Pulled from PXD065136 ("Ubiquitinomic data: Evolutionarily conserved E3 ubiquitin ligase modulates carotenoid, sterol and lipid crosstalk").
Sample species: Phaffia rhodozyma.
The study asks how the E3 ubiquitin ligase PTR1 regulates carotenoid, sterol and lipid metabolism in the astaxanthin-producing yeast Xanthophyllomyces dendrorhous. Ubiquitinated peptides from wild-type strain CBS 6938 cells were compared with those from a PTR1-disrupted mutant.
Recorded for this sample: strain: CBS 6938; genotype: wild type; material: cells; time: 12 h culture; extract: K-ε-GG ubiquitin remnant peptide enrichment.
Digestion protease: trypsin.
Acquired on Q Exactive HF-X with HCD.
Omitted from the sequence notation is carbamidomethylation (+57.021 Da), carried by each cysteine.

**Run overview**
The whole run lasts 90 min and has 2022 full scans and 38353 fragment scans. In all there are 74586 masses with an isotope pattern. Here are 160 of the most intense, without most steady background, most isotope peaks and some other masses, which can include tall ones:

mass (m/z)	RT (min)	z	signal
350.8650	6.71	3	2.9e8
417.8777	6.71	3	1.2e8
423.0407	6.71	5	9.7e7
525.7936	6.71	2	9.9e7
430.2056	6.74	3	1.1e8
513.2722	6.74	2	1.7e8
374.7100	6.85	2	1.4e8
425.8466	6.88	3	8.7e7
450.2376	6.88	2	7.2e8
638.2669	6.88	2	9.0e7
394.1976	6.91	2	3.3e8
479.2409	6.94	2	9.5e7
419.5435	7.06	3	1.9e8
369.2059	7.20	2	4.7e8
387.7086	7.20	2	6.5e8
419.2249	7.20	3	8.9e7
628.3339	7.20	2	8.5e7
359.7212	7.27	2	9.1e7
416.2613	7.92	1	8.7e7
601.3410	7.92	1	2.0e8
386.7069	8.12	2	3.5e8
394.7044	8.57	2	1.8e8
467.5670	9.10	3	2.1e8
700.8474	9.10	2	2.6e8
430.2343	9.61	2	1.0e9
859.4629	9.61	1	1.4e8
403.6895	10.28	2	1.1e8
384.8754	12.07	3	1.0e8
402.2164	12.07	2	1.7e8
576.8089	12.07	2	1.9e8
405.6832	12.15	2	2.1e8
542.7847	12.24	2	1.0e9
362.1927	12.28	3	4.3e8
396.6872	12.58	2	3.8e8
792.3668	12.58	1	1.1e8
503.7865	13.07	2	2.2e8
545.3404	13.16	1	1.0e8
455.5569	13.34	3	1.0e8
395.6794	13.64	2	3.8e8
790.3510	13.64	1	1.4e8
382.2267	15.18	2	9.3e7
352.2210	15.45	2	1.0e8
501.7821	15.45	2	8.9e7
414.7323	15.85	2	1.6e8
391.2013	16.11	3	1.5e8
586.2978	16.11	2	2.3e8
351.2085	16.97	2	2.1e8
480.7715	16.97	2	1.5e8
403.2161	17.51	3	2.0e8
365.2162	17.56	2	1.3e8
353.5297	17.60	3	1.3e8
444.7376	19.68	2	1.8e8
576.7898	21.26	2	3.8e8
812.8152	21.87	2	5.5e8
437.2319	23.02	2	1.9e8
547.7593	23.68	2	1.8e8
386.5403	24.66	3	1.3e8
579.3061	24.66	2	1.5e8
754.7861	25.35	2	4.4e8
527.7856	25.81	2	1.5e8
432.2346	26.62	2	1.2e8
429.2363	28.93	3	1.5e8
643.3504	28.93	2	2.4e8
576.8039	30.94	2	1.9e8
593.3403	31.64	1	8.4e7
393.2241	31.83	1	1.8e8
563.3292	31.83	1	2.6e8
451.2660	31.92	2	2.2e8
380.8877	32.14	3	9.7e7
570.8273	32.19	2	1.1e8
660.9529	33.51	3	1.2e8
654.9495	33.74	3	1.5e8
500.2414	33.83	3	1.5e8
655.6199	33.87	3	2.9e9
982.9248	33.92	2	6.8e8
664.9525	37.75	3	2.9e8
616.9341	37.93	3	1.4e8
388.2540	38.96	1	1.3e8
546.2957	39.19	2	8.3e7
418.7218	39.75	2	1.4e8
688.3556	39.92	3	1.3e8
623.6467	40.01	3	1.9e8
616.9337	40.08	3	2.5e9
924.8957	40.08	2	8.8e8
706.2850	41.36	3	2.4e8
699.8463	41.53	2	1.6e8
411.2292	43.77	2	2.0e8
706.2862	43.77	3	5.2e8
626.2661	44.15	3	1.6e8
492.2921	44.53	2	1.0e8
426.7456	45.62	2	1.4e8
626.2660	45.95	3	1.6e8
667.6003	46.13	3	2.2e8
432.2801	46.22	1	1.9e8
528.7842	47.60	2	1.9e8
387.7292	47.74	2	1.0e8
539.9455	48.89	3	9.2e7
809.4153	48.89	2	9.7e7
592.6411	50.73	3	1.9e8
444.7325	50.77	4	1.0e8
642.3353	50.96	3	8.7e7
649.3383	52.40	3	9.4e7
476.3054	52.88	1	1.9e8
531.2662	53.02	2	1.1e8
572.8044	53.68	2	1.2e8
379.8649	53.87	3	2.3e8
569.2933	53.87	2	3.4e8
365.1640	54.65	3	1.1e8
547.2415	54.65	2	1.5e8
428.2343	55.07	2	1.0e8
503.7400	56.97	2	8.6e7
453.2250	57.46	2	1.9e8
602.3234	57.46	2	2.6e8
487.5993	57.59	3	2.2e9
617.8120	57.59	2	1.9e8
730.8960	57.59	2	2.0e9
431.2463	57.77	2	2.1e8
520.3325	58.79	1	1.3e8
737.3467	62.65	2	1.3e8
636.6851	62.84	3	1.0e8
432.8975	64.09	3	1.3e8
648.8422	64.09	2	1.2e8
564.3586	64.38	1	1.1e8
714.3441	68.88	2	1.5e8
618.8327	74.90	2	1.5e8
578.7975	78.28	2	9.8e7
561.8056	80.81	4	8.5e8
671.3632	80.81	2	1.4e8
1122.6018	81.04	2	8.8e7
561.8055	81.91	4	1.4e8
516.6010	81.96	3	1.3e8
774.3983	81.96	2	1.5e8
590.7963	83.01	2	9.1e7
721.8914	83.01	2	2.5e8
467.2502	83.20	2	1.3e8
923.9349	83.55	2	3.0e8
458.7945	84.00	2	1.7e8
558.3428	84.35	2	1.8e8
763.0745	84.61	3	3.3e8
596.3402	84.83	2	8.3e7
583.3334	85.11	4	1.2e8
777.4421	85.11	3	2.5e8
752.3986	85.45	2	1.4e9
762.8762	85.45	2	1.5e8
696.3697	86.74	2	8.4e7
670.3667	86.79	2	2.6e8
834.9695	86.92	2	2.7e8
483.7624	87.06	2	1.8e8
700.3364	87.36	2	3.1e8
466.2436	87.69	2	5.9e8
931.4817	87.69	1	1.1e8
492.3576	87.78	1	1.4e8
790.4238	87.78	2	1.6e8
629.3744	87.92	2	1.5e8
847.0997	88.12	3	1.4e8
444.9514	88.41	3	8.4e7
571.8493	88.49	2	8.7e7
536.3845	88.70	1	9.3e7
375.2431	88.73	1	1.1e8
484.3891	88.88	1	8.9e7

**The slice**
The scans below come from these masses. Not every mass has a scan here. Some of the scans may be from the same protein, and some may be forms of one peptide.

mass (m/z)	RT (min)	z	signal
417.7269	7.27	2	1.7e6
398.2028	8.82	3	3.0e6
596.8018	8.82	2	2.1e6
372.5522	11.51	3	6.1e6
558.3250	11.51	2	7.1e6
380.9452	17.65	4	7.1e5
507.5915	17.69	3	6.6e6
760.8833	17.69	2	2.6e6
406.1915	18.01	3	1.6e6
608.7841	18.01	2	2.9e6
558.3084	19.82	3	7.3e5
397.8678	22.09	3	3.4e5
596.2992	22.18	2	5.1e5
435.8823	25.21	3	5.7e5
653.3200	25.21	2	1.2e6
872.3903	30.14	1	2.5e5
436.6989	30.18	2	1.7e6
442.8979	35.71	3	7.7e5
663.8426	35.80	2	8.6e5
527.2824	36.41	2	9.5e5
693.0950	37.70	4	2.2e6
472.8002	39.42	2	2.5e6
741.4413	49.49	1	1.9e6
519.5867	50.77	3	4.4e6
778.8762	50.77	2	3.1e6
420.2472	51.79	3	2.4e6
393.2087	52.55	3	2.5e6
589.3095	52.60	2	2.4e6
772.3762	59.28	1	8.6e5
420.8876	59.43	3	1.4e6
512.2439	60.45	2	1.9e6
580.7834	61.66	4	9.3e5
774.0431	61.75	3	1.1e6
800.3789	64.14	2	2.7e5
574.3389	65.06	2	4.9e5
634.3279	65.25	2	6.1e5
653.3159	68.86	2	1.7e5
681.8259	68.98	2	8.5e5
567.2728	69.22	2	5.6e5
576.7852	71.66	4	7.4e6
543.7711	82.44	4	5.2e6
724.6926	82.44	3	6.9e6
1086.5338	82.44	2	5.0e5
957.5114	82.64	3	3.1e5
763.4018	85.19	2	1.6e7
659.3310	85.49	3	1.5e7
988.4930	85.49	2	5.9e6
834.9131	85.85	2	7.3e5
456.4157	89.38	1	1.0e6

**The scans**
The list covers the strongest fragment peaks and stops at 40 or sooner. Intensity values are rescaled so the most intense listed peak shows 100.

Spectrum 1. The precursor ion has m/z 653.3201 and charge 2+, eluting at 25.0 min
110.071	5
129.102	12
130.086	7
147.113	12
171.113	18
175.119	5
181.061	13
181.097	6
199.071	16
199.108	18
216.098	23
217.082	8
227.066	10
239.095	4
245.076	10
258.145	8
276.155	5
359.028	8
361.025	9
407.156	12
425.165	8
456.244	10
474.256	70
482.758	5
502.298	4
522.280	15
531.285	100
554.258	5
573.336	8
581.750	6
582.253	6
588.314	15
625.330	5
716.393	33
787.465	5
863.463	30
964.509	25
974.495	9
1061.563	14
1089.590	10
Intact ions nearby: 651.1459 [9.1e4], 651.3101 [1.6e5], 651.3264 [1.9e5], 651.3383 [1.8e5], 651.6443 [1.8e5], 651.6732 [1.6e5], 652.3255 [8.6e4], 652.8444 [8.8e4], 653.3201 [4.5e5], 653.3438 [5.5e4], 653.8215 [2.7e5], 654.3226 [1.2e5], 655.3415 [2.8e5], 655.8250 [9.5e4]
What it could be: {"EDPTFK(gg)PTEK": "high, 99%"}
Source protein: 60s ribosomal protein l5 (A0A0F7SHW7, Phaffia rhodozyma)
Identified fragments:
531.285	y8++
474.256	y4
716.393	y5
863.463	y6
964.509	y7
199.108	int PT
171.113	int PT-CO
588.314	int PTFK(gg)
522.280	y8-H2O++
1061.563	y8
147.113	y1
129.102	y1-H2O
456.244	y4-H2O
227.066	b2-H2O
245.076	b2
217.082	a2
425.165	b4-H2O
258.145	y2-H2O
130.086	y1-NH3
181.097	int PT-H2O
276.155	y2
482.758	y7++

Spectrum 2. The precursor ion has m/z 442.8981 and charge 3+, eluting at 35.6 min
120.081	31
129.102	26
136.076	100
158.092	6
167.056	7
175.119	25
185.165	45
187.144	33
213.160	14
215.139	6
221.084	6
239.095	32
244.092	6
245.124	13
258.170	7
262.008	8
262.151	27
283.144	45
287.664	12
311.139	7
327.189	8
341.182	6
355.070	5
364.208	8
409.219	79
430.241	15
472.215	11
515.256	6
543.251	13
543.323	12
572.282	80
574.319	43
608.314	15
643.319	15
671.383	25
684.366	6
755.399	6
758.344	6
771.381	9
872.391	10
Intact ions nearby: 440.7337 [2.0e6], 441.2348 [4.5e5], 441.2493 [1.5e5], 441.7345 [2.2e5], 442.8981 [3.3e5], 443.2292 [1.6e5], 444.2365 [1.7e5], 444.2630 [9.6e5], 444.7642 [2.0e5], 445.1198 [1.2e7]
What it could be: {"LVK(gg)NDAYFSR": "high, 99%"}
Source protein: 60s ribosomal protein l5 (A0A0F7SHW7, Phaffia rhodozyma)
Identified fragments:
136.076	Y immonium
572.282	y4
409.219	y3
185.165	a2
283.144	int YF-CO
120.081	F immonium
262.151	y2
175.119	y1
643.319	y5
213.160	b2
245.124	y2-NH3
543.251	int K(gg)NDA
472.215	int K(gg)ND
872.391	y7
311.139	int YF
755.399	b6
684.366	b5
158.092	y1-NH3
758.344	y6

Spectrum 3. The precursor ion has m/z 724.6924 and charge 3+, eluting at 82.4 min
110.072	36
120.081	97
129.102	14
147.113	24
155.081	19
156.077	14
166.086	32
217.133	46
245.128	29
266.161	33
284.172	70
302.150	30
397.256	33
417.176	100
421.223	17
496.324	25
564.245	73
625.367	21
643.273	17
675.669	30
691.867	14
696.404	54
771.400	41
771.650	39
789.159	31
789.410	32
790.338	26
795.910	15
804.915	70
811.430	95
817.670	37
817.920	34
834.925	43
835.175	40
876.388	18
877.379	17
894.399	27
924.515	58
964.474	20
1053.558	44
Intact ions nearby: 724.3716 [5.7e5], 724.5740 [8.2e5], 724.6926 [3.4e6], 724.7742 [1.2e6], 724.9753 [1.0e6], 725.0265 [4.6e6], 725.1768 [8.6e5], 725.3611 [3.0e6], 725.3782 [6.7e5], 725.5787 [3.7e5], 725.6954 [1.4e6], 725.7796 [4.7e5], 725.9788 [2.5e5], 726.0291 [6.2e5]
What it could be: {"FPGFDPESK(gg)ELDAEVLHK": "high, 98%"}
Source protein: 60s ribosomal protein l5 (A0A0F7SHW7, Phaffia rhodozyma)
Identified fragments:
417.176	int PGFD
120.081	F immonium
811.430	y7
564.245	b5
284.172	y2
804.915	y13++
924.515	y8
696.404	y6
217.133	a2
1053.558	y9
110.072	H immonium
397.256	y3
266.161	y2-H2O
675.669	y17+++
302.150	b3
245.128	b2
790.338	b7
496.324	y4
147.113	y1
625.367	y5
964.474	y16++
155.081	int PG
643.273	int PGFDPE
877.379	b8
795.910	y13-H2O++
129.102	y1-H2O
691.867	y11++

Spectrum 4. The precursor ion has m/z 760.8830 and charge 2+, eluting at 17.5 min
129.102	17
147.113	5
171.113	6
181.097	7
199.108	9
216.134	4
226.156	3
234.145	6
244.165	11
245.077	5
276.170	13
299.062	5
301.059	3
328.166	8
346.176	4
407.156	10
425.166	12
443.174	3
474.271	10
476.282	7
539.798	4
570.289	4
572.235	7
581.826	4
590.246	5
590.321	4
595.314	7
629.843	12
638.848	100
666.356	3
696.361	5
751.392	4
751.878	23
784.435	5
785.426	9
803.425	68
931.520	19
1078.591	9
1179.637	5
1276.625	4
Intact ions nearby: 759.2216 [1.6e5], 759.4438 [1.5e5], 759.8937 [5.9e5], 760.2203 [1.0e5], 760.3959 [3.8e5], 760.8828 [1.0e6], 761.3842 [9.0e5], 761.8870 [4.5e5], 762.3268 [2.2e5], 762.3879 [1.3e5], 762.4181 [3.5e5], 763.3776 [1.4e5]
Compared with scan 1, the neutral mass is about 215.13 Da heavier. Recurring here: that scan's b2 and y1. Moved by the same mass, divided by the ion's charge: scan 1's y5 to 931.520 (y7 here), y6 to 1078.591 (y8 here), y7 to 1179.637 (y9 here), y7++ to 590.321 (y9++ here), y8++ to 638.848 (y10++ here).
What it could be: {"EDPTFKPTEK(gg)SK": "high, 99%"}
Source protein: 60s ribosomal protein l5 (A0A0F7SHW7, Phaffia rhodozyma)
Identified fragments:
638.848	y10++
803.425	y6
751.878	parent-H2O++
931.520	y7
129.102	y1-H2O
276.170	int FK
425.166	b4-H2O
629.843	y10-H2O++
474.271	int PTFK
199.108	int PT
1078.591	y8
328.166	int PTF-H2O
572.235	b5-H2O
476.282	y3
181.097	int PT-H2O
234.145	y2
171.113	int PT-CO
696.361	y11++
147.113	y1
1179.637	y9
590.246	b5
245.077	b2
590.321	y9++
346.176	int PTF
216.134	y2-H2O
570.289	int PTEK(gg)
539.798	y8++
443.174	b4
226.156	int KP

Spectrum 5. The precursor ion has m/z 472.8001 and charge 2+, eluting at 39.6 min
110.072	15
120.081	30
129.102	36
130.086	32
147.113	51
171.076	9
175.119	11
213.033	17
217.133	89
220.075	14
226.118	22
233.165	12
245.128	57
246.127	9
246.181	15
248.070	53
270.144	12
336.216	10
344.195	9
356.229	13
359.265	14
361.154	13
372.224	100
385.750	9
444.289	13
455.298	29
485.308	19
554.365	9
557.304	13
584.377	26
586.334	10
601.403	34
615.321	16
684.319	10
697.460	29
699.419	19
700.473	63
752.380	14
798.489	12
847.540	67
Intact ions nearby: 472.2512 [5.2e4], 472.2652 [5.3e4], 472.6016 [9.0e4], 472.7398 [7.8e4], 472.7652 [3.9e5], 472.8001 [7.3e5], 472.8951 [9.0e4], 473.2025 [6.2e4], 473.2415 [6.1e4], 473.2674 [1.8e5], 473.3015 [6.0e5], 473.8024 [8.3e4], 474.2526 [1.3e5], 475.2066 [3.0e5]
What it could be: {"PFVK(gg)LVK": "high, 99%"}
Source protein: 60s ribosomal protein l5 (A0A0F7SHW7, Phaffia rhodozyma)
Identified fragments:
217.133	a2
847.540	y6
700.473	y5
245.128	b2
147.113	y1
129.102	y1-H2O
601.403	y4
130.086	y1-NH3
120.081	F immonium
455.298	int VK(gg)L
584.377	y4-NH3
699.419	b5
246.181	y2
359.265	y3
356.229	int K(gg)L
798.489	b6
586.334	b4
344.195	b3
554.365	int VK(gg)LV
Probably co-isolated: SCIVLPQK (2+), giving b2 248.070, b3 361.154, y3 372.224, y4 485.308, y6 697.460

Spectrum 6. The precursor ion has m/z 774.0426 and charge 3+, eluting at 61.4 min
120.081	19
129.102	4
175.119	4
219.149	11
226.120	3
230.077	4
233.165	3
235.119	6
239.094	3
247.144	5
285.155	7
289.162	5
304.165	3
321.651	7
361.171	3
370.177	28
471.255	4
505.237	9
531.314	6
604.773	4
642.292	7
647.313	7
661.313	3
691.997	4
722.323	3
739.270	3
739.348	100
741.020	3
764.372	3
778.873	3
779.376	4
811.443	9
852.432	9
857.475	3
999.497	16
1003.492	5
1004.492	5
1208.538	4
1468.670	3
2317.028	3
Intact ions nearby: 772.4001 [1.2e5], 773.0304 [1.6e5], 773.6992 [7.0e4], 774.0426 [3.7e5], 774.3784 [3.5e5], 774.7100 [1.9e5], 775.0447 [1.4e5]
What it could be: {"VFGAM(ox)K(gg)GASDGGIFIPHSENR": "high, 99%"}
Source protein: 60s ribosomal protein l5 (A0A0F7SHW7, Phaffia rhodozyma)
Identified fragments:
739.348	y6
370.177	y6++
120.081	F immonium
999.497	y8
219.149	a2
852.432	y7
505.237	y4
642.292	y5
321.651	y5++
235.119	int PH
247.144	b2
289.162	y2
1208.538	b12
779.376	y15++ iso1
604.773	b12++
175.119	y1
230.077	int DGG
691.997	y19+++
304.165	b3
722.323	y6-NH3
361.171	y6-H2O++
741.020	y20+++
764.372	b6
661.313	b13++
778.873	y15++

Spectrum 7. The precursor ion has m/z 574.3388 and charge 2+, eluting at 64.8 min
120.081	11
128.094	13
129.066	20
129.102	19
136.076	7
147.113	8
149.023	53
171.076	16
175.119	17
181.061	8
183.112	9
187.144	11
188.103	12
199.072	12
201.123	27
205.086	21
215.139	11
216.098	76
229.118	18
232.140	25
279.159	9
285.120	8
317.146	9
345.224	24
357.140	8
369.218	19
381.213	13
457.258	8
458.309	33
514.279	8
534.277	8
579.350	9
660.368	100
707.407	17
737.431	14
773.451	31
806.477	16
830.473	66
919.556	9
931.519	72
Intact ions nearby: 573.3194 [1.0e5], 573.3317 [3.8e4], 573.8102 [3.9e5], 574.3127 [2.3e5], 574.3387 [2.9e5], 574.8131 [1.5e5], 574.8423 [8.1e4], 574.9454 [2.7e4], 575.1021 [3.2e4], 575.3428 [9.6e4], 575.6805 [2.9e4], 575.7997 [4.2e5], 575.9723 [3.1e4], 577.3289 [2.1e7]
What it could be: {"EVIVQVVYAK": "fairly high, 90%"}
Source protein: 60s ribosomal protein l5 (A0A0F7SHW7, Phaffia rhodozyma)
Identified fragments:
201.123	a2
129.102	y1-H2O
229.118	b2
707.407	y6
806.477	y7
381.213	y3
579.350	y5
919.556	y8
147.113	y1
136.076	Y immonium
Probably co-isolated: TNTGLSDIIGR (2+), giving y1 175.119, b2 216.098, y2 232.140, b3 317.146, y3 345.224, y4 458.309, y6 660.368, y7 773.451, y8 830.473, y9 931.519

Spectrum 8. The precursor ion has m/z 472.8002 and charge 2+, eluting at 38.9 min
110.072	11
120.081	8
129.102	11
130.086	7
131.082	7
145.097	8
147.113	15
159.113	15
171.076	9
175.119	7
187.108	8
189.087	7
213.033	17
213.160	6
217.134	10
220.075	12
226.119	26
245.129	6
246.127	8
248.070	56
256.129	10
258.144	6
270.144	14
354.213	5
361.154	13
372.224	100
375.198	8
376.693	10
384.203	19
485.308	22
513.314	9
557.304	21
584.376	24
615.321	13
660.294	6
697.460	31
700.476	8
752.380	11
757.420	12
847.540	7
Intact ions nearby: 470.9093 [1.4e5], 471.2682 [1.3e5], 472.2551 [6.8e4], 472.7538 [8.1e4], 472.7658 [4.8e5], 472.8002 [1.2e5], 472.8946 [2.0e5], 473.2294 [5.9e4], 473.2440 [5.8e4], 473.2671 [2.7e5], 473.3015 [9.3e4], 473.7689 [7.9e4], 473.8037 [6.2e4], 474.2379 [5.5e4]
Same precursor as scan 5. Shared peaks include scan 5's b2, y1, y5 and y6.
What it could be: {"PFVK(gg)LVK": "fairly high, 90%"}
Source protein: 60s ribosomal protein l5 (A0A0F7SHW7, Phaffia rhodozyma)
Identified fragments:
584.376	y4-NH3
147.113	y1
129.102	y1-H2O
217.134	a2
120.081	F immonium
700.476	y5
130.086	y1-NH3
847.540	y6
245.129	b2
Probably co-isolated: SCIVLPQK (2+), giving b2 248.070, b3 361.154, y3 372.224, y4 485.308, y6 697.460

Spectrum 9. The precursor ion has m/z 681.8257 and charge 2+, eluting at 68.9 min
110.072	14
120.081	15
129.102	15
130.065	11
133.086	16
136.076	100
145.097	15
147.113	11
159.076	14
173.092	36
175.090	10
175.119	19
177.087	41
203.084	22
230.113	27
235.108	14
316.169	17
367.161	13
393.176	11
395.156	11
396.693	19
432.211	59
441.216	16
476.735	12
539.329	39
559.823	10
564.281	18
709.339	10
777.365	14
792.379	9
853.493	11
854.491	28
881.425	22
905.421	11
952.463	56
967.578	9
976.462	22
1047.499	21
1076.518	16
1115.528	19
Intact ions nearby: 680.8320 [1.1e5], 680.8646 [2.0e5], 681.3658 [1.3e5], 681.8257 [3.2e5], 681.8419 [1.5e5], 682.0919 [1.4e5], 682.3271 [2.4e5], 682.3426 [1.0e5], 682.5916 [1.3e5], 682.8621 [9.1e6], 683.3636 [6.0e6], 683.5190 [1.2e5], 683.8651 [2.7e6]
What it could be: {"HGLTNWTAAYATG": "fairly high, 90%"}
Source protein: 60s ribosomal protein l5 (A0A0F7SHW7, Phaffia rhodozyma)
Identified fragments:
136.076	Y immonium
432.211	b8-H2O++
952.463	b9
177.087	y2
173.092	int TA
230.113	y3-H2O
881.425	b8
396.693	b7-H2O++
1115.528	b10
441.216	b8++
145.097	int TA-CO
159.076	y2-H2O
110.072	H immonium
235.108	int AY
476.735	b9++
393.176	y4-H2O
709.339	b6
792.379	b7-H2O

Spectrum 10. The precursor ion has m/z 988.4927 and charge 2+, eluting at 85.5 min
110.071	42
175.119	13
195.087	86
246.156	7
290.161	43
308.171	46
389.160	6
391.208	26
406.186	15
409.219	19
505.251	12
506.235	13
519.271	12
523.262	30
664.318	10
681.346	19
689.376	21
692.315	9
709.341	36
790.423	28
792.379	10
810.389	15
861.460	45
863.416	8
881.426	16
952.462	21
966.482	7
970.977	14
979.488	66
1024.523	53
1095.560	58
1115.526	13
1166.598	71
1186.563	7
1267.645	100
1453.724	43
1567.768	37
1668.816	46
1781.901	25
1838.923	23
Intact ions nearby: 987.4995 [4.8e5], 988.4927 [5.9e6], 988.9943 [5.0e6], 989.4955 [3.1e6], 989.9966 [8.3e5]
Compared with scan 9, the neutral mass is about 613.33 Da heavier. Recurring here: that scan's b6, b8, b9 and b10. Moved by the same mass: that scan's y2 to 790.423 (y7 here).
What it could be: {"HGLTNWTAAYATGLLCAR": "high, 99%"}
Source protein: 60s ribosomal protein l5 (A0A0F7SHW7, Phaffia rhodozyma)
Identified fragments:
1267.645	y12
195.087	b2
1166.598	y11
979.488	parent-H2O++
1095.560	y10
1024.523	y9
308.171	b3
1668.816	y15
861.460	y8
290.161	b3-H2O
1453.724	y13
110.071	H immonium
1567.768	y14
709.341	b6
523.262	b5
790.423	y7
391.208	b4-H2O
1781.901	y16
1838.923	y17
689.376	y6
952.462	b9
681.346	a6
409.219	b4
881.426	b8
810.389	b7
406.186	y3
1115.526	b10
175.119	y1
506.235	b5-NH3
519.271	y4
505.251	b5-H2O
792.379	b7-H2O
692.315	b6-NH3
863.416	b8-H2O
1186.563	b11
246.156	y2
389.160	y3-NH3

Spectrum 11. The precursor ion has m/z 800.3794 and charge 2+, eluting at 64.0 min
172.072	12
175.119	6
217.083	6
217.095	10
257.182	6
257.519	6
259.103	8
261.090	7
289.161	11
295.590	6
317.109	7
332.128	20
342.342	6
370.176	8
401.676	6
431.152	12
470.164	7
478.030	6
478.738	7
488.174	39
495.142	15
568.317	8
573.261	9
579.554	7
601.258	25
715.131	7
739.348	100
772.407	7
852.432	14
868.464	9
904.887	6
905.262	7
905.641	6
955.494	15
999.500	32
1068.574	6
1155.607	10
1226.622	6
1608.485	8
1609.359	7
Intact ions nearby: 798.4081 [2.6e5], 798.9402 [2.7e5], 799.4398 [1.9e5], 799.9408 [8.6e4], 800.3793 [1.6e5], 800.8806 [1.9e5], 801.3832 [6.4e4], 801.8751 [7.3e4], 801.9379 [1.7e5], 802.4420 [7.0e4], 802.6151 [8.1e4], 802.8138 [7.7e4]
Relative to scan 6, this peptide measures about 720.36 Da lighter. Recurring here: that scan's y1, y2, y6, y7 and y8. Moved by the same mass: that scan's b12 to 488.174 (b6 here).
What it could be: {"(carb)-GASDGGIFIPHSENR": "fairly high, 90%"}
Source protein: 60s ribosomal protein l5 (A0A0F7SHW7, Phaffia rhodozyma)
Identified fragments:
739.348	y6
488.174	b6
999.500	y8
601.258	b7
852.432	y7
172.072	b2
431.152	b5
289.161	y2
573.261	a7
259.103	b3
470.164	b6-H2O
317.109	int SDGG
175.119	y1
1226.622	y11
217.083	int SE

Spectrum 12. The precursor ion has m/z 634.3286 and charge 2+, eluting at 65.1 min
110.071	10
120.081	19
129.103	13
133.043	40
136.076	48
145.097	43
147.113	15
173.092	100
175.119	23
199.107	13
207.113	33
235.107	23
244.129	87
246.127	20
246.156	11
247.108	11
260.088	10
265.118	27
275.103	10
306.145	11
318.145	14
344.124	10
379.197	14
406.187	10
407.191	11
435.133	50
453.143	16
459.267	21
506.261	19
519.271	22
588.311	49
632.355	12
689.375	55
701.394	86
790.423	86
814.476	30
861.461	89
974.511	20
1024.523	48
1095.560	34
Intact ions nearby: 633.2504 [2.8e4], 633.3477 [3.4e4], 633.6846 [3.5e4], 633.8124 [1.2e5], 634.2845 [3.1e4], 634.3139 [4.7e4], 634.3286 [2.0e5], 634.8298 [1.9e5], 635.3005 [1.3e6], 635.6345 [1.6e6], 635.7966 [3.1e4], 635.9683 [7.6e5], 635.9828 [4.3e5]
Compared with scan 10, the neutral mass is about 708.33 Da lighter. The peaks in common include that scan's y2, y3, y4, y6, y7, y8, y9 and y10. Shifted by that mass: scan 10's b8 to 173.092 (b2 here), b9 to 244.129 (b3 here), b10 to 407.191 (b4 here).
What it could be: {"TAAYATGLLCAR": "high, 99%"}
Source protein: 60s ribosomal protein l5 (A0A0F7SHW7, Phaffia rhodozyma)
Identified fragments:
173.092	b2
861.461	y8
244.129	b3
790.423	y7
689.375	y6
136.076	Y immonium
1024.523	y9
145.097	a2
133.043	C(cam) immonium
1095.560	y10
207.113	int AY-CO
175.119	y1
235.107	int AY
519.271	y4
379.197	a4
632.355	y5
407.191	b4
246.156	y2
306.145	int AAY
406.187	y3

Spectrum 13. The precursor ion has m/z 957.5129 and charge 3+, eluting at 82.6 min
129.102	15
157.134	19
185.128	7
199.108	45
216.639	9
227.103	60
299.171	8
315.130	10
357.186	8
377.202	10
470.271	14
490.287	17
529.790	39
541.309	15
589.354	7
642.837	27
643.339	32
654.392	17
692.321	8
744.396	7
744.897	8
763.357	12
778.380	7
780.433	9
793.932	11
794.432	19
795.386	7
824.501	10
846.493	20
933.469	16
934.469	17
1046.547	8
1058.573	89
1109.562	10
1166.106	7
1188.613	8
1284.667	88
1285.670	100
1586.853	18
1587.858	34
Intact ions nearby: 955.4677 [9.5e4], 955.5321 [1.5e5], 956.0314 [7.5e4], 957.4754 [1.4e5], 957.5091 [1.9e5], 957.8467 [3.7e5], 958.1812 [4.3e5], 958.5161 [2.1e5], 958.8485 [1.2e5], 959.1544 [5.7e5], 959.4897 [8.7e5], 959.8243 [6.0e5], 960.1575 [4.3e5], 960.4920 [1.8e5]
What it could be: {"ALNK(gg)LGLADKYEGVPEPDGSLVLTEK": "fairly high, 90%"}
Source protein: 60s ribosomal protein l5 (A0A0F7SHW7, Phaffia rhodozyma)
Identified fragments:
1285.670	y12 iso1
1058.573	y10
1284.667	y12
227.103	int PE
199.108	int PE-CO
529.790	y10++
643.339	y12++ iso1
642.837	y12++
846.493	y8
157.134	a2
794.432	b14++ iso1
1586.853	b14
490.287	y4
654.392	b5
129.102	y1-H2O
541.309	b4
470.271	int LNK(gg)
793.932	b14++
824.501	b7
377.202	y3
357.186	int NK(gg)
299.171	b3
744.897	b13++ iso1
185.128	b2
589.354	y5
744.396	b13++

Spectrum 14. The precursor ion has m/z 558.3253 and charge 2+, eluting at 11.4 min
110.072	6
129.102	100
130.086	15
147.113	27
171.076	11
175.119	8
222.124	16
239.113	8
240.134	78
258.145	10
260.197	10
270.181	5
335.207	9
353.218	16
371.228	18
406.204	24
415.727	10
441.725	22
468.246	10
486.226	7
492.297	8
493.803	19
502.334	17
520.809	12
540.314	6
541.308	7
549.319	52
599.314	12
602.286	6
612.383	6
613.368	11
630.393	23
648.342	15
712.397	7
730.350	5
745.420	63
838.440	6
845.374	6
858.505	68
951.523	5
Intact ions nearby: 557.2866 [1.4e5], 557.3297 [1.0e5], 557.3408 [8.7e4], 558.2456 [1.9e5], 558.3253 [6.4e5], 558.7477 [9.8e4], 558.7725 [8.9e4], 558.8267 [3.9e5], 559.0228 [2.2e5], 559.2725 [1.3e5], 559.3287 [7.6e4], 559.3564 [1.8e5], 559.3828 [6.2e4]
What it could be: {"EKIDQK(gg)IK": "high, 99%"}
Source protein: 60s ribosomal protein l5 (A0A0F7SHW7, Phaffia rhodozyma)
Identified fragments:
129.102	y1-H2O
240.134	b2-H2O
858.505	y6
745.420	y5
549.319	parent-H2O++
147.113	y1
630.393	y4
493.803	y7++
371.228	b3
502.334	y3
353.218	b3-H2O
130.086	y1-NH3
599.314	int IDQK(gg)
613.368	y4-NH3
260.197	y2
258.145	b2
468.246	b4-H2O
612.383	y4-H2O
838.440	b6-H2O
951.523	b7-H2O

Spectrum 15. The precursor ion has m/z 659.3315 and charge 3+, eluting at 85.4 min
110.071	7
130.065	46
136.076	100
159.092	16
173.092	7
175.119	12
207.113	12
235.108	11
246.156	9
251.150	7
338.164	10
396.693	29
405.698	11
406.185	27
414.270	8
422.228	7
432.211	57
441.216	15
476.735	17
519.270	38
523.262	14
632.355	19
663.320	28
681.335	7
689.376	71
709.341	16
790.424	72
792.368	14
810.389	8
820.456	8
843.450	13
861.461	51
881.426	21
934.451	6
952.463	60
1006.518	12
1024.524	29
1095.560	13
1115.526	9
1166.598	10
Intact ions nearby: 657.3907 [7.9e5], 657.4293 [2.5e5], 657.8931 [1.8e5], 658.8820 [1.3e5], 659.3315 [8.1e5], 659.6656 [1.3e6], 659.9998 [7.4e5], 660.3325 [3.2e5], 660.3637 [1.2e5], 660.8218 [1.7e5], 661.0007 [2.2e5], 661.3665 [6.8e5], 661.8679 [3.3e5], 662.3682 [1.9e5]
Same neutral mass as scan 10, in a different charge state and at about the same time. Shared peaks include scan 10's y3, y4, y6, y7, y8, y9, y10 and y11.
What it could be: {"HGLTNWTAAYATGLLCAR": "high, 99%"}
Source protein: 60s ribosomal protein l5 (A0A0F7SHW7, Phaffia rhodozyma)
Identified fragments:
136.076	Y immonium
790.424	y7
689.376	y6
952.463	b9
432.211	b8-H2O++
861.461	y8
519.270	y4
1024.524	y9
396.693	b7-H2O++
406.185	y3
881.426	b8
632.355	y5
476.735	b9++
709.341	b6
159.092	W immonium
441.216	b8++
523.262	b5
843.450	y8-H2O
1095.560	y10
1006.518	y9-H2O
175.119	y1
207.113	int AY-CO
235.108	int AY
405.698	b7++
1166.598	y11
1115.526	b10
246.156	y2
810.389	b7
110.071	H immonium
422.228	y8-H2O++
173.092	int TA
934.451	b9-H2O

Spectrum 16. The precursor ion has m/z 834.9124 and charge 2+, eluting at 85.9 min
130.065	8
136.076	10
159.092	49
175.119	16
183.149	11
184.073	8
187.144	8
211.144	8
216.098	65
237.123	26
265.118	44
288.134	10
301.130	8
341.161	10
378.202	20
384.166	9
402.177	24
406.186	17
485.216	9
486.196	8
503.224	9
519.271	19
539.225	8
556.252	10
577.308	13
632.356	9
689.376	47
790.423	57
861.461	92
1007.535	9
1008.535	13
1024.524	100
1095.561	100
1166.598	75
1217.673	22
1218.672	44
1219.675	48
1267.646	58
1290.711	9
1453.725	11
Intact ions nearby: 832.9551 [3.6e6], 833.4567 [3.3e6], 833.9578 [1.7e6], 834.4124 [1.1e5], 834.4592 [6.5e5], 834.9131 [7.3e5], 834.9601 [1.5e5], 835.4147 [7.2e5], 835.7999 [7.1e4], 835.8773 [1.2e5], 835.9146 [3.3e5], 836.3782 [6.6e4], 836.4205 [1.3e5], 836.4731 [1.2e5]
Relative to scan 10, the neutral mass is about 307.16 Da lighter. Shared peaks include scan 10's y6, y7, y8, y9, y10, y11, y12 and y13. Moved by the same mass: scan 10's b5 to 216.098 (b2 here), b6 to 402.177 (b3 here), b7 to 503.224 (b4 here).
What it could be: {"TNWTAAYATGLLCAR": "high, 99%"}
Source protein: 60s ribosomal protein l5 (A0A0F7SHW7, Phaffia rhodozyma)
Identified fragments:
1024.524	y9
1095.561	y10
861.461	y8
1166.598	y11
216.098	b2
1267.646	y12
790.423	y7
159.092	W immonium
689.376	y6
402.177	b3
519.271	y4
406.186	y3
175.119	y1
1453.725	y13
136.076	Y immonium
288.134	int WT
556.252	b5-H2O
485.216	b4-H2O
632.356	y5
384.166	b3-H2O
503.224	b4
486.196	b4-NH3
301.130	int NW

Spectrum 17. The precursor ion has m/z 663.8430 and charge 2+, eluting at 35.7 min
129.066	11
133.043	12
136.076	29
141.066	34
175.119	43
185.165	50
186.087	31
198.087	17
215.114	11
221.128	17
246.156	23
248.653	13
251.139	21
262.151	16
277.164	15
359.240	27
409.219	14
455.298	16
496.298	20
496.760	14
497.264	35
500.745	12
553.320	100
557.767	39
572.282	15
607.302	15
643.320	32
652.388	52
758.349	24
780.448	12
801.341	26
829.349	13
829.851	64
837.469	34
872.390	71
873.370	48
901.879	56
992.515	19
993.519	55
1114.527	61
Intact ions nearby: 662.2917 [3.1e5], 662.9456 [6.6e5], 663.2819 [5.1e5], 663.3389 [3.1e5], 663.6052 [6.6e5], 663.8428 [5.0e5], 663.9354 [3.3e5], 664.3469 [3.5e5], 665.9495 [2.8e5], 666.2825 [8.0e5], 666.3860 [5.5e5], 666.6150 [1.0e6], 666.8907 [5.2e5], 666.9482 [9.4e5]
Same neutral mass as scan 2, in a different charge state and at about the same time. Recurring here: that scan's y1, y2, y3, y4, y5, y6 and y7.
What it could be: {"LVK(gg)NDAYFSR": "high, 99%"}
Source protein: 60s ribosomal protein l5 (A0A0F7SHW7, Phaffia rhodozyma)
Identified fragments:
872.390	y7
1114.527	y8
185.165	a2
175.119	y1
557.767	y8++
643.320	y5
136.076	Y immonium
758.349	y6
455.298	b3
262.151	y2
572.282	y4
607.302	y9++
409.219	y3

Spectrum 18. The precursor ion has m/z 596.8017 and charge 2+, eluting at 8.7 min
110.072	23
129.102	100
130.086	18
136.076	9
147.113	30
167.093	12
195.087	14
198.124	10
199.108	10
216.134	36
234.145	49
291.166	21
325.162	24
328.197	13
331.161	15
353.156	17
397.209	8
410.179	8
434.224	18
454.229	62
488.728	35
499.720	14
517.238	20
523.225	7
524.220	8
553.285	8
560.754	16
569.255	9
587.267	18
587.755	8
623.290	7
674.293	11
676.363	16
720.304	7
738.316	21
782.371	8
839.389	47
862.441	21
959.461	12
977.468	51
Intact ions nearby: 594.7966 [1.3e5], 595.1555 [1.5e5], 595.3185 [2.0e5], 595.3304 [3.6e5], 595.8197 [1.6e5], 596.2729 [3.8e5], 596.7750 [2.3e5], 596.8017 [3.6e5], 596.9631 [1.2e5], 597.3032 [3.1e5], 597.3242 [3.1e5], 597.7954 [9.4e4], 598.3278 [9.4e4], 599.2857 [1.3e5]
What it could be: {"SKDWK(gg)AESK": "high, 99%"}
Source protein: 60s ribosomal protein l5 (A0A0F7SHW7, Phaffia rhodozyma)
Identified fragments:
129.102	y1-H2O
977.468	y7
234.145	y2
216.134	b2
147.113	y1
862.441	y6
517.238	b4
434.224	y4
130.086	y1-NH3
676.363	y5
331.161	b3
959.461	b7
199.108	b2-NH3
198.124	b2-H2O
553.285	y8++

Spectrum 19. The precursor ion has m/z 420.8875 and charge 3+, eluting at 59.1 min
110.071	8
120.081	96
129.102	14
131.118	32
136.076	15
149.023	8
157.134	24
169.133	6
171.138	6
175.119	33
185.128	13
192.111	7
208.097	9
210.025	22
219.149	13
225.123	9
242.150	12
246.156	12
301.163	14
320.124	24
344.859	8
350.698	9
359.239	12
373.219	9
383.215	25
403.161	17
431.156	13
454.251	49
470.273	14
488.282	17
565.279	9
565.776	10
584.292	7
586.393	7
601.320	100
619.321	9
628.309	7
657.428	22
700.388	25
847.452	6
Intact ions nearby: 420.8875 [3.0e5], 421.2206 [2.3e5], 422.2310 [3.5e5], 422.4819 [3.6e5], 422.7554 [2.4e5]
What it could be: {"LQGDFVFAHAR": "high, 99%"}
Source protein: 60s ribosomal protein l5 (A0A0F7SHW7, Phaffia rhodozyma)
Identified fragments:
601.320	y5
120.081	F immonium
454.251	y4
175.119	y1
383.215	y3
700.388	y6
320.124	int GDF
301.163	y5++
242.150	b2
246.156	y2
565.776	y10-NH3++
225.123	b2-NH3
565.279	y10-H2O++
350.698	y6++
110.071	H immonium
584.292	y5-NH3
192.111	y3++
847.452	y7

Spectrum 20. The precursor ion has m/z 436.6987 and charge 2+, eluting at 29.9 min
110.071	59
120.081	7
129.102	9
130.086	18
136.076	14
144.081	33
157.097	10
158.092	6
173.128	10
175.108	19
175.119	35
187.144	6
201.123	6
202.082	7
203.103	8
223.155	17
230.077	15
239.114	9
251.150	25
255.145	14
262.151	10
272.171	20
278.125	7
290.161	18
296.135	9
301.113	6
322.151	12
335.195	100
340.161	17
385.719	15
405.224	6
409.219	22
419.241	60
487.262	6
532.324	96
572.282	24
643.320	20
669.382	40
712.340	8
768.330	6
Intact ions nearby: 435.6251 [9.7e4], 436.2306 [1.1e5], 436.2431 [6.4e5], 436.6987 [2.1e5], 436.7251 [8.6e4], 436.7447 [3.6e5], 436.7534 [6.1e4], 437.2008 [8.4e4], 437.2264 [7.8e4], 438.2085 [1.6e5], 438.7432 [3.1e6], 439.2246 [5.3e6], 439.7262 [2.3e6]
Against scan 17, the neutral mass is about 454.29 Da lighter. The peaks in common include that scan's y1, y2, y3, y4 and y5.
What it could be: {"NDAYFSR": "high, 99%"}
Source protein: 60s ribosomal protein l5 (A0A0F7SHW7, Phaffia rhodozyma)
Identified fragments:
175.119	y1
572.282	y4
409.219	y3
643.320	y5
230.077	b2
136.076	Y immonium
262.151	y2
202.082	a2
120.081	F immonium
301.113	b3
158.092	y1-NH3

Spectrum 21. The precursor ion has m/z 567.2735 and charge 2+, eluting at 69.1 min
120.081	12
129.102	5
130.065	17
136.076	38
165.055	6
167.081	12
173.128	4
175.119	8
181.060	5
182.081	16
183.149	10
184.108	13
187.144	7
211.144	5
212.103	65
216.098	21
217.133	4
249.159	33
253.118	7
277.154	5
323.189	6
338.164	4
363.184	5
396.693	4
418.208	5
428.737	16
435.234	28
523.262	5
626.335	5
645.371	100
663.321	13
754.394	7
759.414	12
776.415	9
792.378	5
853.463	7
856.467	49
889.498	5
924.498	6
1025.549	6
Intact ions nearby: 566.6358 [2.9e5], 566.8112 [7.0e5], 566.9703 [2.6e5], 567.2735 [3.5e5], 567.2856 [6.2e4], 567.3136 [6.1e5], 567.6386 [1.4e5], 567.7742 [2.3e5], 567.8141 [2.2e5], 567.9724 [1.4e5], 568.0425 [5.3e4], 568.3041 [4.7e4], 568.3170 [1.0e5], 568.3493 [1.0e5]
Relative to scan 10, this peptide measures about 842.44 Da lighter. The peaks in common include that scan's b5. Shifted by that mass: that scan's y9 to 182.081 (y1 here), y10 to 253.118 (y2 here).
What it could be: {"HGLTNWTAAY": "medium, 75%"}
Source protein: 60s ribosomal protein l5 (A0A0F7SHW7, Phaffia rhodozyma), if the peptide is right
Identified fragments:
136.076	Y immonium
182.081	y1
253.118	y2
792.378	b7-H2O
523.262	b5
396.693	b7-H2O++

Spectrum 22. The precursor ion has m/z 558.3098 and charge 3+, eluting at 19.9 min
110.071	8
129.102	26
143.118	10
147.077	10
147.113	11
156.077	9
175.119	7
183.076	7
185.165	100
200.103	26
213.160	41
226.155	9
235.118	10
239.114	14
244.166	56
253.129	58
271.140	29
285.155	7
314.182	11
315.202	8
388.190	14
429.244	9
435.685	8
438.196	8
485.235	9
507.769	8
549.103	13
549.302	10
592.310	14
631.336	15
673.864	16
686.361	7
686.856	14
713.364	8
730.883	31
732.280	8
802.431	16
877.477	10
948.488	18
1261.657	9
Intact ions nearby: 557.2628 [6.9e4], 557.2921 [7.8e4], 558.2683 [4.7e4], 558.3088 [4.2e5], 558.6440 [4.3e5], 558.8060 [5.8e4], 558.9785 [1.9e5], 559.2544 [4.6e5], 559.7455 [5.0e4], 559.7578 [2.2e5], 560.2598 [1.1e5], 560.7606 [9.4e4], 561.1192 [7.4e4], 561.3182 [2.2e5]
What it could be: {"LVAQAK(gg)NK(gg)YNAPK": "medium, 75%"}
Source protein: 60s ribosomal protein l5 (A0A0F7SHW7, Phaffia rhodozyma), if the peptide is right
Identified fragments:
185.165	a2
244.166	y2
213.160	b2
730.883	y11++
271.140	int AQA
129.102	y1-H2O
200.103	int AQ
948.488	y7
631.336	y9++
686.856	y10-NH3++
592.310	y5
147.113	y1
314.182	int AK(gg)
429.244	y4
226.155	y2-H2O
1261.657	y9
315.202	y3

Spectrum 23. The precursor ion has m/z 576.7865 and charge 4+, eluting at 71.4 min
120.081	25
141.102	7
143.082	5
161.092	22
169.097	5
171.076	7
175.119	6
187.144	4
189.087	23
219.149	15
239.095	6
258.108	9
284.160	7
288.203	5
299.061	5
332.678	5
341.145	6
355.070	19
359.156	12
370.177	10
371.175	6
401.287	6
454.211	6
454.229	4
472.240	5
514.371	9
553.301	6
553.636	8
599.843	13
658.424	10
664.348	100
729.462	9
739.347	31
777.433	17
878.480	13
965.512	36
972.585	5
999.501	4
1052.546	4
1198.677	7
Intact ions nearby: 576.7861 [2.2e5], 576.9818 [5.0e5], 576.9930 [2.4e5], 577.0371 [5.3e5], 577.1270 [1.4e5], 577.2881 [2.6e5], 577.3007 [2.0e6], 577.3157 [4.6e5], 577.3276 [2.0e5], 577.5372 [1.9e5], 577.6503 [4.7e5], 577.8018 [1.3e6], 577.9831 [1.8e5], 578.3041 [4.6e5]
Compared with scan 6, the neutral mass is about 15.99 Da lighter. Recurring here: that scan's y1, y6, y6++ and y8.
What it could be: {"VFGAMK(gg)GASDGGIFIPHSENR": "low, 60%"}
Source protein: 60s ribosomal protein l5 (A0A0F7SHW7, Phaffia rhodozyma), if the peptide is right
Identified fragments:
739.347	y6
120.081	F immonium
219.149	a2
370.177	y6++
175.119	y1
999.501	y8

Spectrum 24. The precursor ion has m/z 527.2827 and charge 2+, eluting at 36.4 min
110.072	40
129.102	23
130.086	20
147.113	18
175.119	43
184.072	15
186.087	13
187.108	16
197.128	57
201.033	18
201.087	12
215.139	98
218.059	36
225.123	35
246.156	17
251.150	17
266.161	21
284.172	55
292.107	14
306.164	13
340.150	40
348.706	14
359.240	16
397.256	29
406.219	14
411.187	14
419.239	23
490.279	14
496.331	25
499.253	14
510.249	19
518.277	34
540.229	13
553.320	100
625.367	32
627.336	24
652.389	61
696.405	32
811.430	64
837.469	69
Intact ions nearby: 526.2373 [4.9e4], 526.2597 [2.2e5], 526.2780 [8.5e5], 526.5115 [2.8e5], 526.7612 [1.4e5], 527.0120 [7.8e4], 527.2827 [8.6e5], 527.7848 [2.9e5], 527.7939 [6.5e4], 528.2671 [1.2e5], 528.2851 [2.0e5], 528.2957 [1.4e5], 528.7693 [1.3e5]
Relative to scan 3, this peptide measures about 1118.50 Da lighter. Recurring here: that scan's y1, y2, y3, y5, y6 and y7.
What it could be: {"ELDAEVLHK": "high, 99%"}
Source protein: 60s ribosomal protein l5 (A0A0F7SHW7, Phaffia rhodozyma)
Identified fragments:
215.139	a2
811.430	y7
284.172	y2
110.072	H immonium
340.150	b3-H2O
225.123	b2-H2O
518.277	parent-H2O++
696.405	y6
625.367	y5
397.256	y3
129.102	y1-H2O
266.161	y2-H2O
130.086	y1-NH3
147.113	y1
251.150	int LH
411.187	b4-H2O
348.706	y6++
406.219	y7++
540.229	b5-H2O
201.087	int AE

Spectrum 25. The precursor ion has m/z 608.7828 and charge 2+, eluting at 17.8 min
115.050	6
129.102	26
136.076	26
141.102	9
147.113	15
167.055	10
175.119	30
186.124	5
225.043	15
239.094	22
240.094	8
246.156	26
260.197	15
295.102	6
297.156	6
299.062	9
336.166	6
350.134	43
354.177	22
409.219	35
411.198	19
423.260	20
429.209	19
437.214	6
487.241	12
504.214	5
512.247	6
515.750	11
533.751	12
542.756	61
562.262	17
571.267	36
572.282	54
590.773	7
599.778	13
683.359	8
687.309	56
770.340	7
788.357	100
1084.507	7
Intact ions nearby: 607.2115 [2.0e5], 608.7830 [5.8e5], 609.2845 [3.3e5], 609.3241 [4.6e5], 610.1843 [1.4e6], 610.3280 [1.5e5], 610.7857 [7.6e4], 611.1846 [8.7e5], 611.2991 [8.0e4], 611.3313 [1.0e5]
What it could be: {"EGK(gg)TDYYAR": "high, 99%"}
Source protein: 60s ribosomal protein l5 (A0A0F7SHW7, Phaffia rhodozyma)
Identified fragments:
788.357	y6
687.309	y5
572.282	y4
409.219	y3
175.119	y1
246.156	y2
136.076	Y immonium
429.209	b3
411.198	b3-H2O
599.778	parent-H2O++
515.750	y7++
770.340	y6-H2O
512.247	b4-H2O

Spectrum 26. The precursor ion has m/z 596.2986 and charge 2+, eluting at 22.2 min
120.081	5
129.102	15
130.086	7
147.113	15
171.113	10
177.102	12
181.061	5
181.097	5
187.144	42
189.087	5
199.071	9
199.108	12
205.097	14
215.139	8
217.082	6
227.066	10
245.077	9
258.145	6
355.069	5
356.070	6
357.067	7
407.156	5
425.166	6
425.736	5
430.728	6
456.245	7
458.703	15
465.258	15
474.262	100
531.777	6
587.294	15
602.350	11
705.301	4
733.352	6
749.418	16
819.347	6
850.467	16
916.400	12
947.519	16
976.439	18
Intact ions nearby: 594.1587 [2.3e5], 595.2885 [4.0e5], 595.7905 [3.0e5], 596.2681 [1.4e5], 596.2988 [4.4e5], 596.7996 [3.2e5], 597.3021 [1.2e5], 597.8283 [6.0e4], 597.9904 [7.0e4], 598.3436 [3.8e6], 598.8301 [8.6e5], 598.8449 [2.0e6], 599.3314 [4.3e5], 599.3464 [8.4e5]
Against scan 1, the neutral mass is about 114.04 Da lighter. Recurring here: that scan's b2 and y1. Shifted by that mass, divided by the ion's charge: scan 1's y5 to 602.350, y6 to 749.418, y7 to 850.467, y7++ to 425.736, y8 to 947.519.
What it could be: {"EDPTFKPTEK": "high, 99%"}
Source protein: 60s ribosomal protein l5 (A0A0F7SHW7, Phaffia rhodozyma)
Identified fragments:
850.467	y7
947.519	y8
749.418	y6
587.294	parent-H2O++
465.258	y8-H2O++
147.113	y1
129.102	y1-H2O
199.108	int PT
602.350	y5
171.113	int PT-CO
227.066	b2-H2O
245.077	b2
130.086	y1-NH3
456.245	y4-H2O
217.082	a2
258.145	y2-H2O
425.166	b4-H2O
531.777	y9++
181.097	int PT-H2O
425.736	y7++
120.081	F immonium

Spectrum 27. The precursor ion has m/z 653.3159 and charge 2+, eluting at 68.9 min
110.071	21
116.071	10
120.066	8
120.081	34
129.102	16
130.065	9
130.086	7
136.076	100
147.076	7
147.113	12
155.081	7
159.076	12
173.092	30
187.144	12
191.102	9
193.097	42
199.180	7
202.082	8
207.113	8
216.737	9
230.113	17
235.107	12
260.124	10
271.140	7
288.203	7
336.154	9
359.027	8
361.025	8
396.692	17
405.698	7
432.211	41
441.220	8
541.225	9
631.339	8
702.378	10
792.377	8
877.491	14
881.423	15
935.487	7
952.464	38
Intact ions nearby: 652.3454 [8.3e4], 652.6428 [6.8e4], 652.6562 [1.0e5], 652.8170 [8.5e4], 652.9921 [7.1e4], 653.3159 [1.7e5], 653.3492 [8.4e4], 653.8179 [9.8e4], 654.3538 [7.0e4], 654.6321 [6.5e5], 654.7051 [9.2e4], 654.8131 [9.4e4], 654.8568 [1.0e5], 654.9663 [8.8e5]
Against scan 9, this peptide measures about 57.02 Da lighter. Recurring here: that scan's b8, b8++ and b9. Shifted by that mass: scan 9's y2 to 120.066 (y1 here).
What it could be: {"HGLTNWTAAYAT": "medium, 80%"}
Source protein: 60s ribosomal protein l5 (A0A0F7SHW7, Phaffia rhodozyma), if the peptide is right
Identified fragments:
136.076	Y immonium
432.211	b8-H2O++
952.464	b9
173.092	y2-H2O
110.071	H immonium
396.692	b7-H2O++
881.423	b8
235.107	int AY
191.102	y2
336.154	y3-H2O
792.377	b7-H2O
207.113	int AY-CO
441.220	b8++
120.066	y1
405.698	b7++

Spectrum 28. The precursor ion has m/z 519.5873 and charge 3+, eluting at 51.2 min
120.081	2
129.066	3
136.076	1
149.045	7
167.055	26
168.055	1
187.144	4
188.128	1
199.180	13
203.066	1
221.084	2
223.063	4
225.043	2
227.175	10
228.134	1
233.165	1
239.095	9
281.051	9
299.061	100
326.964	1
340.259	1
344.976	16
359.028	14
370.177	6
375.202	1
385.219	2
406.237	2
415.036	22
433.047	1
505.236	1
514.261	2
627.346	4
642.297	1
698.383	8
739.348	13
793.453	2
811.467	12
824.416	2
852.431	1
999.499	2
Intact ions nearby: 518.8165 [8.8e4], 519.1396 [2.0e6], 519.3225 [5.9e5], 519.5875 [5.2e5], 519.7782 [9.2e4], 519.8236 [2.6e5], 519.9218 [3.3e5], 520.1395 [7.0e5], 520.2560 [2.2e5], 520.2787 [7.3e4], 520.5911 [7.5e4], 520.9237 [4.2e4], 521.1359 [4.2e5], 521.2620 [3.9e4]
Compared with scan 11, this peptide measures about 43.00 Da lighter. The peaks in common include that scan's y6, y7 and y8. Moved by the same mass: that scan's b2 to 129.066.
What it could be: {"GASDGGIFIPHSENR": "fairly high, 90%"}
Source protein: 60s ribosomal protein l5 (A0A0F7SHW7, Phaffia rhodozyma)
Identified fragments:
739.348	y6
370.177	y6++
129.066	b2
120.081	F immonium
999.499	y8
852.431	y7
505.236	y4
642.297	y5
Probably co-isolated: LLLAIEHTK (2+), giving b2 227.175, b3 340.259, y3 385.219, y4 514.261, y5 627.346, y6 698.383, y7 811.467

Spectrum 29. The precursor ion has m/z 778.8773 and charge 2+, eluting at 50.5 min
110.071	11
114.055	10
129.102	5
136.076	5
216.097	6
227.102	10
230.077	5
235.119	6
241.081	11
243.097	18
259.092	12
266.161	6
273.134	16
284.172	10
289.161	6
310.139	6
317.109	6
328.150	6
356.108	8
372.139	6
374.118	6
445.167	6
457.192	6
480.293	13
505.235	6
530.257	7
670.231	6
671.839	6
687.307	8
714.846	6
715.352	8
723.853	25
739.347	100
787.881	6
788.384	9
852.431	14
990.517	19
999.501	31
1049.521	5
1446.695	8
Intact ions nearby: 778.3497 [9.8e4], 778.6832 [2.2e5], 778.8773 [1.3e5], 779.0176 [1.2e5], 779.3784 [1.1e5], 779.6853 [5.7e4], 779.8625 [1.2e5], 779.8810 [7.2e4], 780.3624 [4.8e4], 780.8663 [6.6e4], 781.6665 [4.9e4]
The same neutral mass as scan 28, at another charge. The peaks in common include scan 28's y4, y6, y7 and y8.
What it could be: {"GASDGGIFIPHSENR": "high, 99%"}
Source protein: 60s ribosomal protein l5 (A0A0F7SHW7, Phaffia rhodozyma)
Identified fragments:
739.347	y6
999.501	y8
852.431	y7
110.071	H immonium
715.352	y13++ iso1
687.307	b8-H2O
235.119	int PH
289.161	y2
317.109	int SDGG
445.167	b6
216.097	b3
714.846	y13++
505.235	y4
230.077	int DGG

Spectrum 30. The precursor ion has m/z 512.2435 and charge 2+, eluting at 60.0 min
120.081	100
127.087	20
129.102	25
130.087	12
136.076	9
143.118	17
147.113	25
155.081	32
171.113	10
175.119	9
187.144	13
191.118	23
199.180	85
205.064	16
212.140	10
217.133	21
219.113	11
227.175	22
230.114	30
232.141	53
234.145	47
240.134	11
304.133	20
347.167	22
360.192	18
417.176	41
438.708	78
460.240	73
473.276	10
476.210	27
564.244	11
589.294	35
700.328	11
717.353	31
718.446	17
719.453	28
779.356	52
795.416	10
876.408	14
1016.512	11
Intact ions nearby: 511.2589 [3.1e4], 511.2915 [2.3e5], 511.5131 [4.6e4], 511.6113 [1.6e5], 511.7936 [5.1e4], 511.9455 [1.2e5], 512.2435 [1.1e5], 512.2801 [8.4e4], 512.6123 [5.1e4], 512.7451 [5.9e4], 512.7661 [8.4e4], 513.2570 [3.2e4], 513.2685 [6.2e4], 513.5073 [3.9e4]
What it could be: {"FPGFDPESK": "high, 99%"}
Source protein: 60s ribosomal protein l5 (A0A0F7SHW7, Phaffia rhodozyma)
Identified fragments:
120.081	F immonium
438.708	y8++
460.240	y4
779.356	y7
234.145	y2
417.176	int PGFD
147.113	y1
129.102	y1-H2O
217.133	a2
876.408	y8
130.087	y1-NH3
564.244	b5

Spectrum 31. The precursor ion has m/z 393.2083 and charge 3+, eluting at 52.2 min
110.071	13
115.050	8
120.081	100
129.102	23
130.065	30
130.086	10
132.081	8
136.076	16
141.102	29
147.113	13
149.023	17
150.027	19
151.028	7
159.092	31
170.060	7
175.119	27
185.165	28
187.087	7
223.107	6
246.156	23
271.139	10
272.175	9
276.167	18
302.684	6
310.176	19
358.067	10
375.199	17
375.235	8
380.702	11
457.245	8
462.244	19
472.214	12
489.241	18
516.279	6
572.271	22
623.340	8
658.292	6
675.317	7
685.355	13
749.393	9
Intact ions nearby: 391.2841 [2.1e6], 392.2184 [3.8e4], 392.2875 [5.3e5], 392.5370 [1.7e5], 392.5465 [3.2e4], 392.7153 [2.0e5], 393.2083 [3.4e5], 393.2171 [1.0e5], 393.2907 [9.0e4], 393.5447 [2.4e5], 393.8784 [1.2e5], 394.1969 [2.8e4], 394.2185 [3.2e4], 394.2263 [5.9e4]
What it could be: {"IK(gg)FWNEAR": "high, 99%"}
Source protein: 60s ribosomal protein l5 (A0A0F7SHW7, Phaffia rhodozyma)
Identified fragments:
120.081	F immonium
159.092	W immonium
175.119	y1
246.156	y2
489.241	y4
375.199	y3
472.214	y4-NH3
675.317	y5
658.292	y5-NH3

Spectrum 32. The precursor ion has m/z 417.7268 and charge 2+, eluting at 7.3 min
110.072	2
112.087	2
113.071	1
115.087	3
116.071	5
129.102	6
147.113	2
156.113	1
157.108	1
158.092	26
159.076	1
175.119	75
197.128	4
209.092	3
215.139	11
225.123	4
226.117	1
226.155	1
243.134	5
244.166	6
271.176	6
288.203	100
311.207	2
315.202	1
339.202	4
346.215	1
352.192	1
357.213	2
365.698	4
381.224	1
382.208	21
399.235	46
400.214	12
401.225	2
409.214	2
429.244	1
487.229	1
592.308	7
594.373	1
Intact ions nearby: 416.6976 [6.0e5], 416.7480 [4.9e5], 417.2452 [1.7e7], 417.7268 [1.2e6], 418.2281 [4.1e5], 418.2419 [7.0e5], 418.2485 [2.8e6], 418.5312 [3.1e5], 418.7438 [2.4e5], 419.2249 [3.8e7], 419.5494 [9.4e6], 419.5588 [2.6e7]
What it could be: {"NKYNAPK": "fairly high, 90%"}
Source protein: 60s ribosomal protein l5 (A0A0F7SHW7, Phaffia rhodozyma)
Identified fragments:
592.308	y5
129.102	y1-H2O
244.166	y2
409.214	parent-NH3++
147.113	y1
352.192	y6-NH3++
226.117	b2-NH3
429.244	y4
226.155	y2-H2O
315.202	y3

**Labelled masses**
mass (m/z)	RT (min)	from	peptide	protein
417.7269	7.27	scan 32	NKYNAPK	60s ribosomal protein l5 (A0A0F7SHW7)
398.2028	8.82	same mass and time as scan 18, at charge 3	SKDWK(gg)AESK	60s ribosomal protein l5 (A0A0F7SHW7)
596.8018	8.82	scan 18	SKDWK(gg)AESK	60s ribosomal protein l5 (A0A0F7SHW7)
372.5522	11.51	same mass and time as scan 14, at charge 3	EKIDQK(gg)IK	60s ribosomal protein l5 (A0A0F7SHW7)
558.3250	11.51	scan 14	EKIDQK(gg)IK	60s ribosomal protein l5 (A0A0F7SHW7)
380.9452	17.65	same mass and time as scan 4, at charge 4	EDPTFKPTEK(gg)SK	60s ribosomal protein l5 (A0A0F7SHW7)
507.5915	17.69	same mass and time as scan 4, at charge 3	EDPTFKPTEK(gg)SK	60s ribosomal protein l5 (A0A0F7SHW7)
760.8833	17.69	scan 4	EDPTFKPTEK(gg)SK	60s ribosomal protein l5 (A0A0F7SHW7)
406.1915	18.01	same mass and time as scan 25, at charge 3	EGK(gg)TDYYAR	60s ribosomal protein l5 (A0A0F7SHW7)
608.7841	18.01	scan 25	EGK(gg)TDYYAR	60s ribosomal protein l5 (A0A0F7SHW7)
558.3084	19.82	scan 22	LVAQAK(gg)NK(gg)YNAPK (uncertain)	60s ribosomal protein l5 (A0A0F7SHW7), if the peptide is right
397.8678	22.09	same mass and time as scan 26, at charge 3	EDPTFKPTEK	60s ribosomal protein l5 (A0A0F7SHW7)
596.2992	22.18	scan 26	EDPTFKPTEK	60s ribosomal protein l5 (A0A0F7SHW7)
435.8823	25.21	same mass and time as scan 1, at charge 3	EDPTFK(gg)PTEK	60s ribosomal protein l5 (A0A0F7SHW7)
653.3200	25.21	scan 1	EDPTFK(gg)PTEK	60s ribosomal protein l5 (A0A0F7SHW7)
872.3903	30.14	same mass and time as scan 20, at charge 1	NDAYFSR	60s ribosomal protein l5 (A0A0F7SHW7)
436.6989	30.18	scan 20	NDAYFSR	60s ribosomal protein l5 (A0A0F7SHW7)
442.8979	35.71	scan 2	LVK(gg)NDAYFSR	60s ribosomal protein l5 (A0A0F7SHW7)
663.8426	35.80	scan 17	LVK(gg)NDAYFSR	60s ribosomal protein l5 (A0A0F7SHW7)
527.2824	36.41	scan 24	ELDAEVLHK	60s ribosomal protein l5 (A0A0F7SHW7)
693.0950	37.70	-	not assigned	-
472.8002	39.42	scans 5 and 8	PFVK(gg)LVK	60s ribosomal protein l5 (A0A0F7SHW7)
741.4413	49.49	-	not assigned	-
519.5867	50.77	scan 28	GASDGGIFIPHSENR	60s ribosomal protein l5 (A0A0F7SHW7)
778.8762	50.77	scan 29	GASDGGIFIPHSENR	60s ribosomal protein l5 (A0A0F7SHW7)
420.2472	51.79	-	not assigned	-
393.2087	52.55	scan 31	IK(gg)FWNEAR	60s ribosomal protein l5 (A0A0F7SHW7)
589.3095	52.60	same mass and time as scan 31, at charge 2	IK(gg)FWNEAR	60s ribosomal protein l5 (A0A0F7SHW7)
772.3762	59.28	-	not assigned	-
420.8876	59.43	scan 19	LQGDFVFAHAR	60s ribosomal protein l5 (A0A0F7SHW7)
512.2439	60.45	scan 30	FPGFDPESK	60s ribosomal protein l5 (A0A0F7SHW7)
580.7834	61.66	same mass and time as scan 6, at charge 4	VFGAM(ox)K(gg)GASDGGIFIPHSENR	60s ribosomal protein l5 (A0A0F7SHW7)
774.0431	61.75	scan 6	VFGAM(ox)K(gg)GASDGGIFIPHSENR	60s ribosomal protein l5 (A0A0F7SHW7)
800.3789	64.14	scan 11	(carb)-GASDGGIFIPHSENR	60s ribosomal protein l5 (A0A0F7SHW7)
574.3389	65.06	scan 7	EVIVQVVYAK	60s ribosomal protein l5 (A0A0F7SHW7)
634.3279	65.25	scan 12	TAAYATGLLCAR	60s ribosomal protein l5 (A0A0F7SHW7)
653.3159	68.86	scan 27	HGLTNWTAAYAT (uncertain)	60s ribosomal protein l5 (A0A0F7SHW7), if the peptide is right
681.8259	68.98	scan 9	HGLTNWTAAYATG	60s ribosomal protein l5 (A0A0F7SHW7)
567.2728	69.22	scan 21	HGLTNWTAAY (uncertain)	60s ribosomal protein l5 (A0A0F7SHW7), if the peptide is right
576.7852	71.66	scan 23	VFGAMK(gg)GASDGGIFIPHSENR (uncertain)	60s ribosomal protein l5 (A0A0F7SHW7), if the peptide is right
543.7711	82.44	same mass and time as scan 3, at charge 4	FPGFDPESK(gg)ELDAEVLHK	60s ribosomal protein l5 (A0A0F7SHW7)
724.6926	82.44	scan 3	FPGFDPESK(gg)ELDAEVLHK	60s ribosomal protein l5 (A0A0F7SHW7)
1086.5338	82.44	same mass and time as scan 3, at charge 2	FPGFDPESK(gg)ELDAEVLHK	60s ribosomal protein l5 (A0A0F7SHW7)
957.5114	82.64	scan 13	ALNK(gg)LGLADKYEGVPEPDGSLVLTEK	60s ribosomal protein l5 (A0A0F7SHW7)
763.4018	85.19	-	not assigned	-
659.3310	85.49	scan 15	HGLTNWTAAYATGLLCAR	60s ribosomal protein l5 (A0A0F7SHW7)
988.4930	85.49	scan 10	HGLTNWTAAYATGLLCAR	60s ribosomal protein l5 (A0A0F7SHW7)
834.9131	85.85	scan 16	TNWTAAYATGLLCAR	60s ribosomal protein l5 (A0A0F7SHW7)
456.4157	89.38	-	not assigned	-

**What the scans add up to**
- Scans 1, 2, 3, 4, 5, 6, 7, 8, 9, 10, 11, 12, 13, 14, 15, 16, 17, 18, 19, 20, 24, 25, 26, 28, 29, 30, 31 and 32: 22 peptides of 60s ribosomal protein l5 (A0A0F7SHW7, Phaffia rhodozyma). These scans cover residues 2-15, 25-33, 42-48, 59-79, 90-107, 109-134, 161-199, 251-269 and 283-296 of its 312 residues. Scans 21, 22, 23 and 27 may belong here too.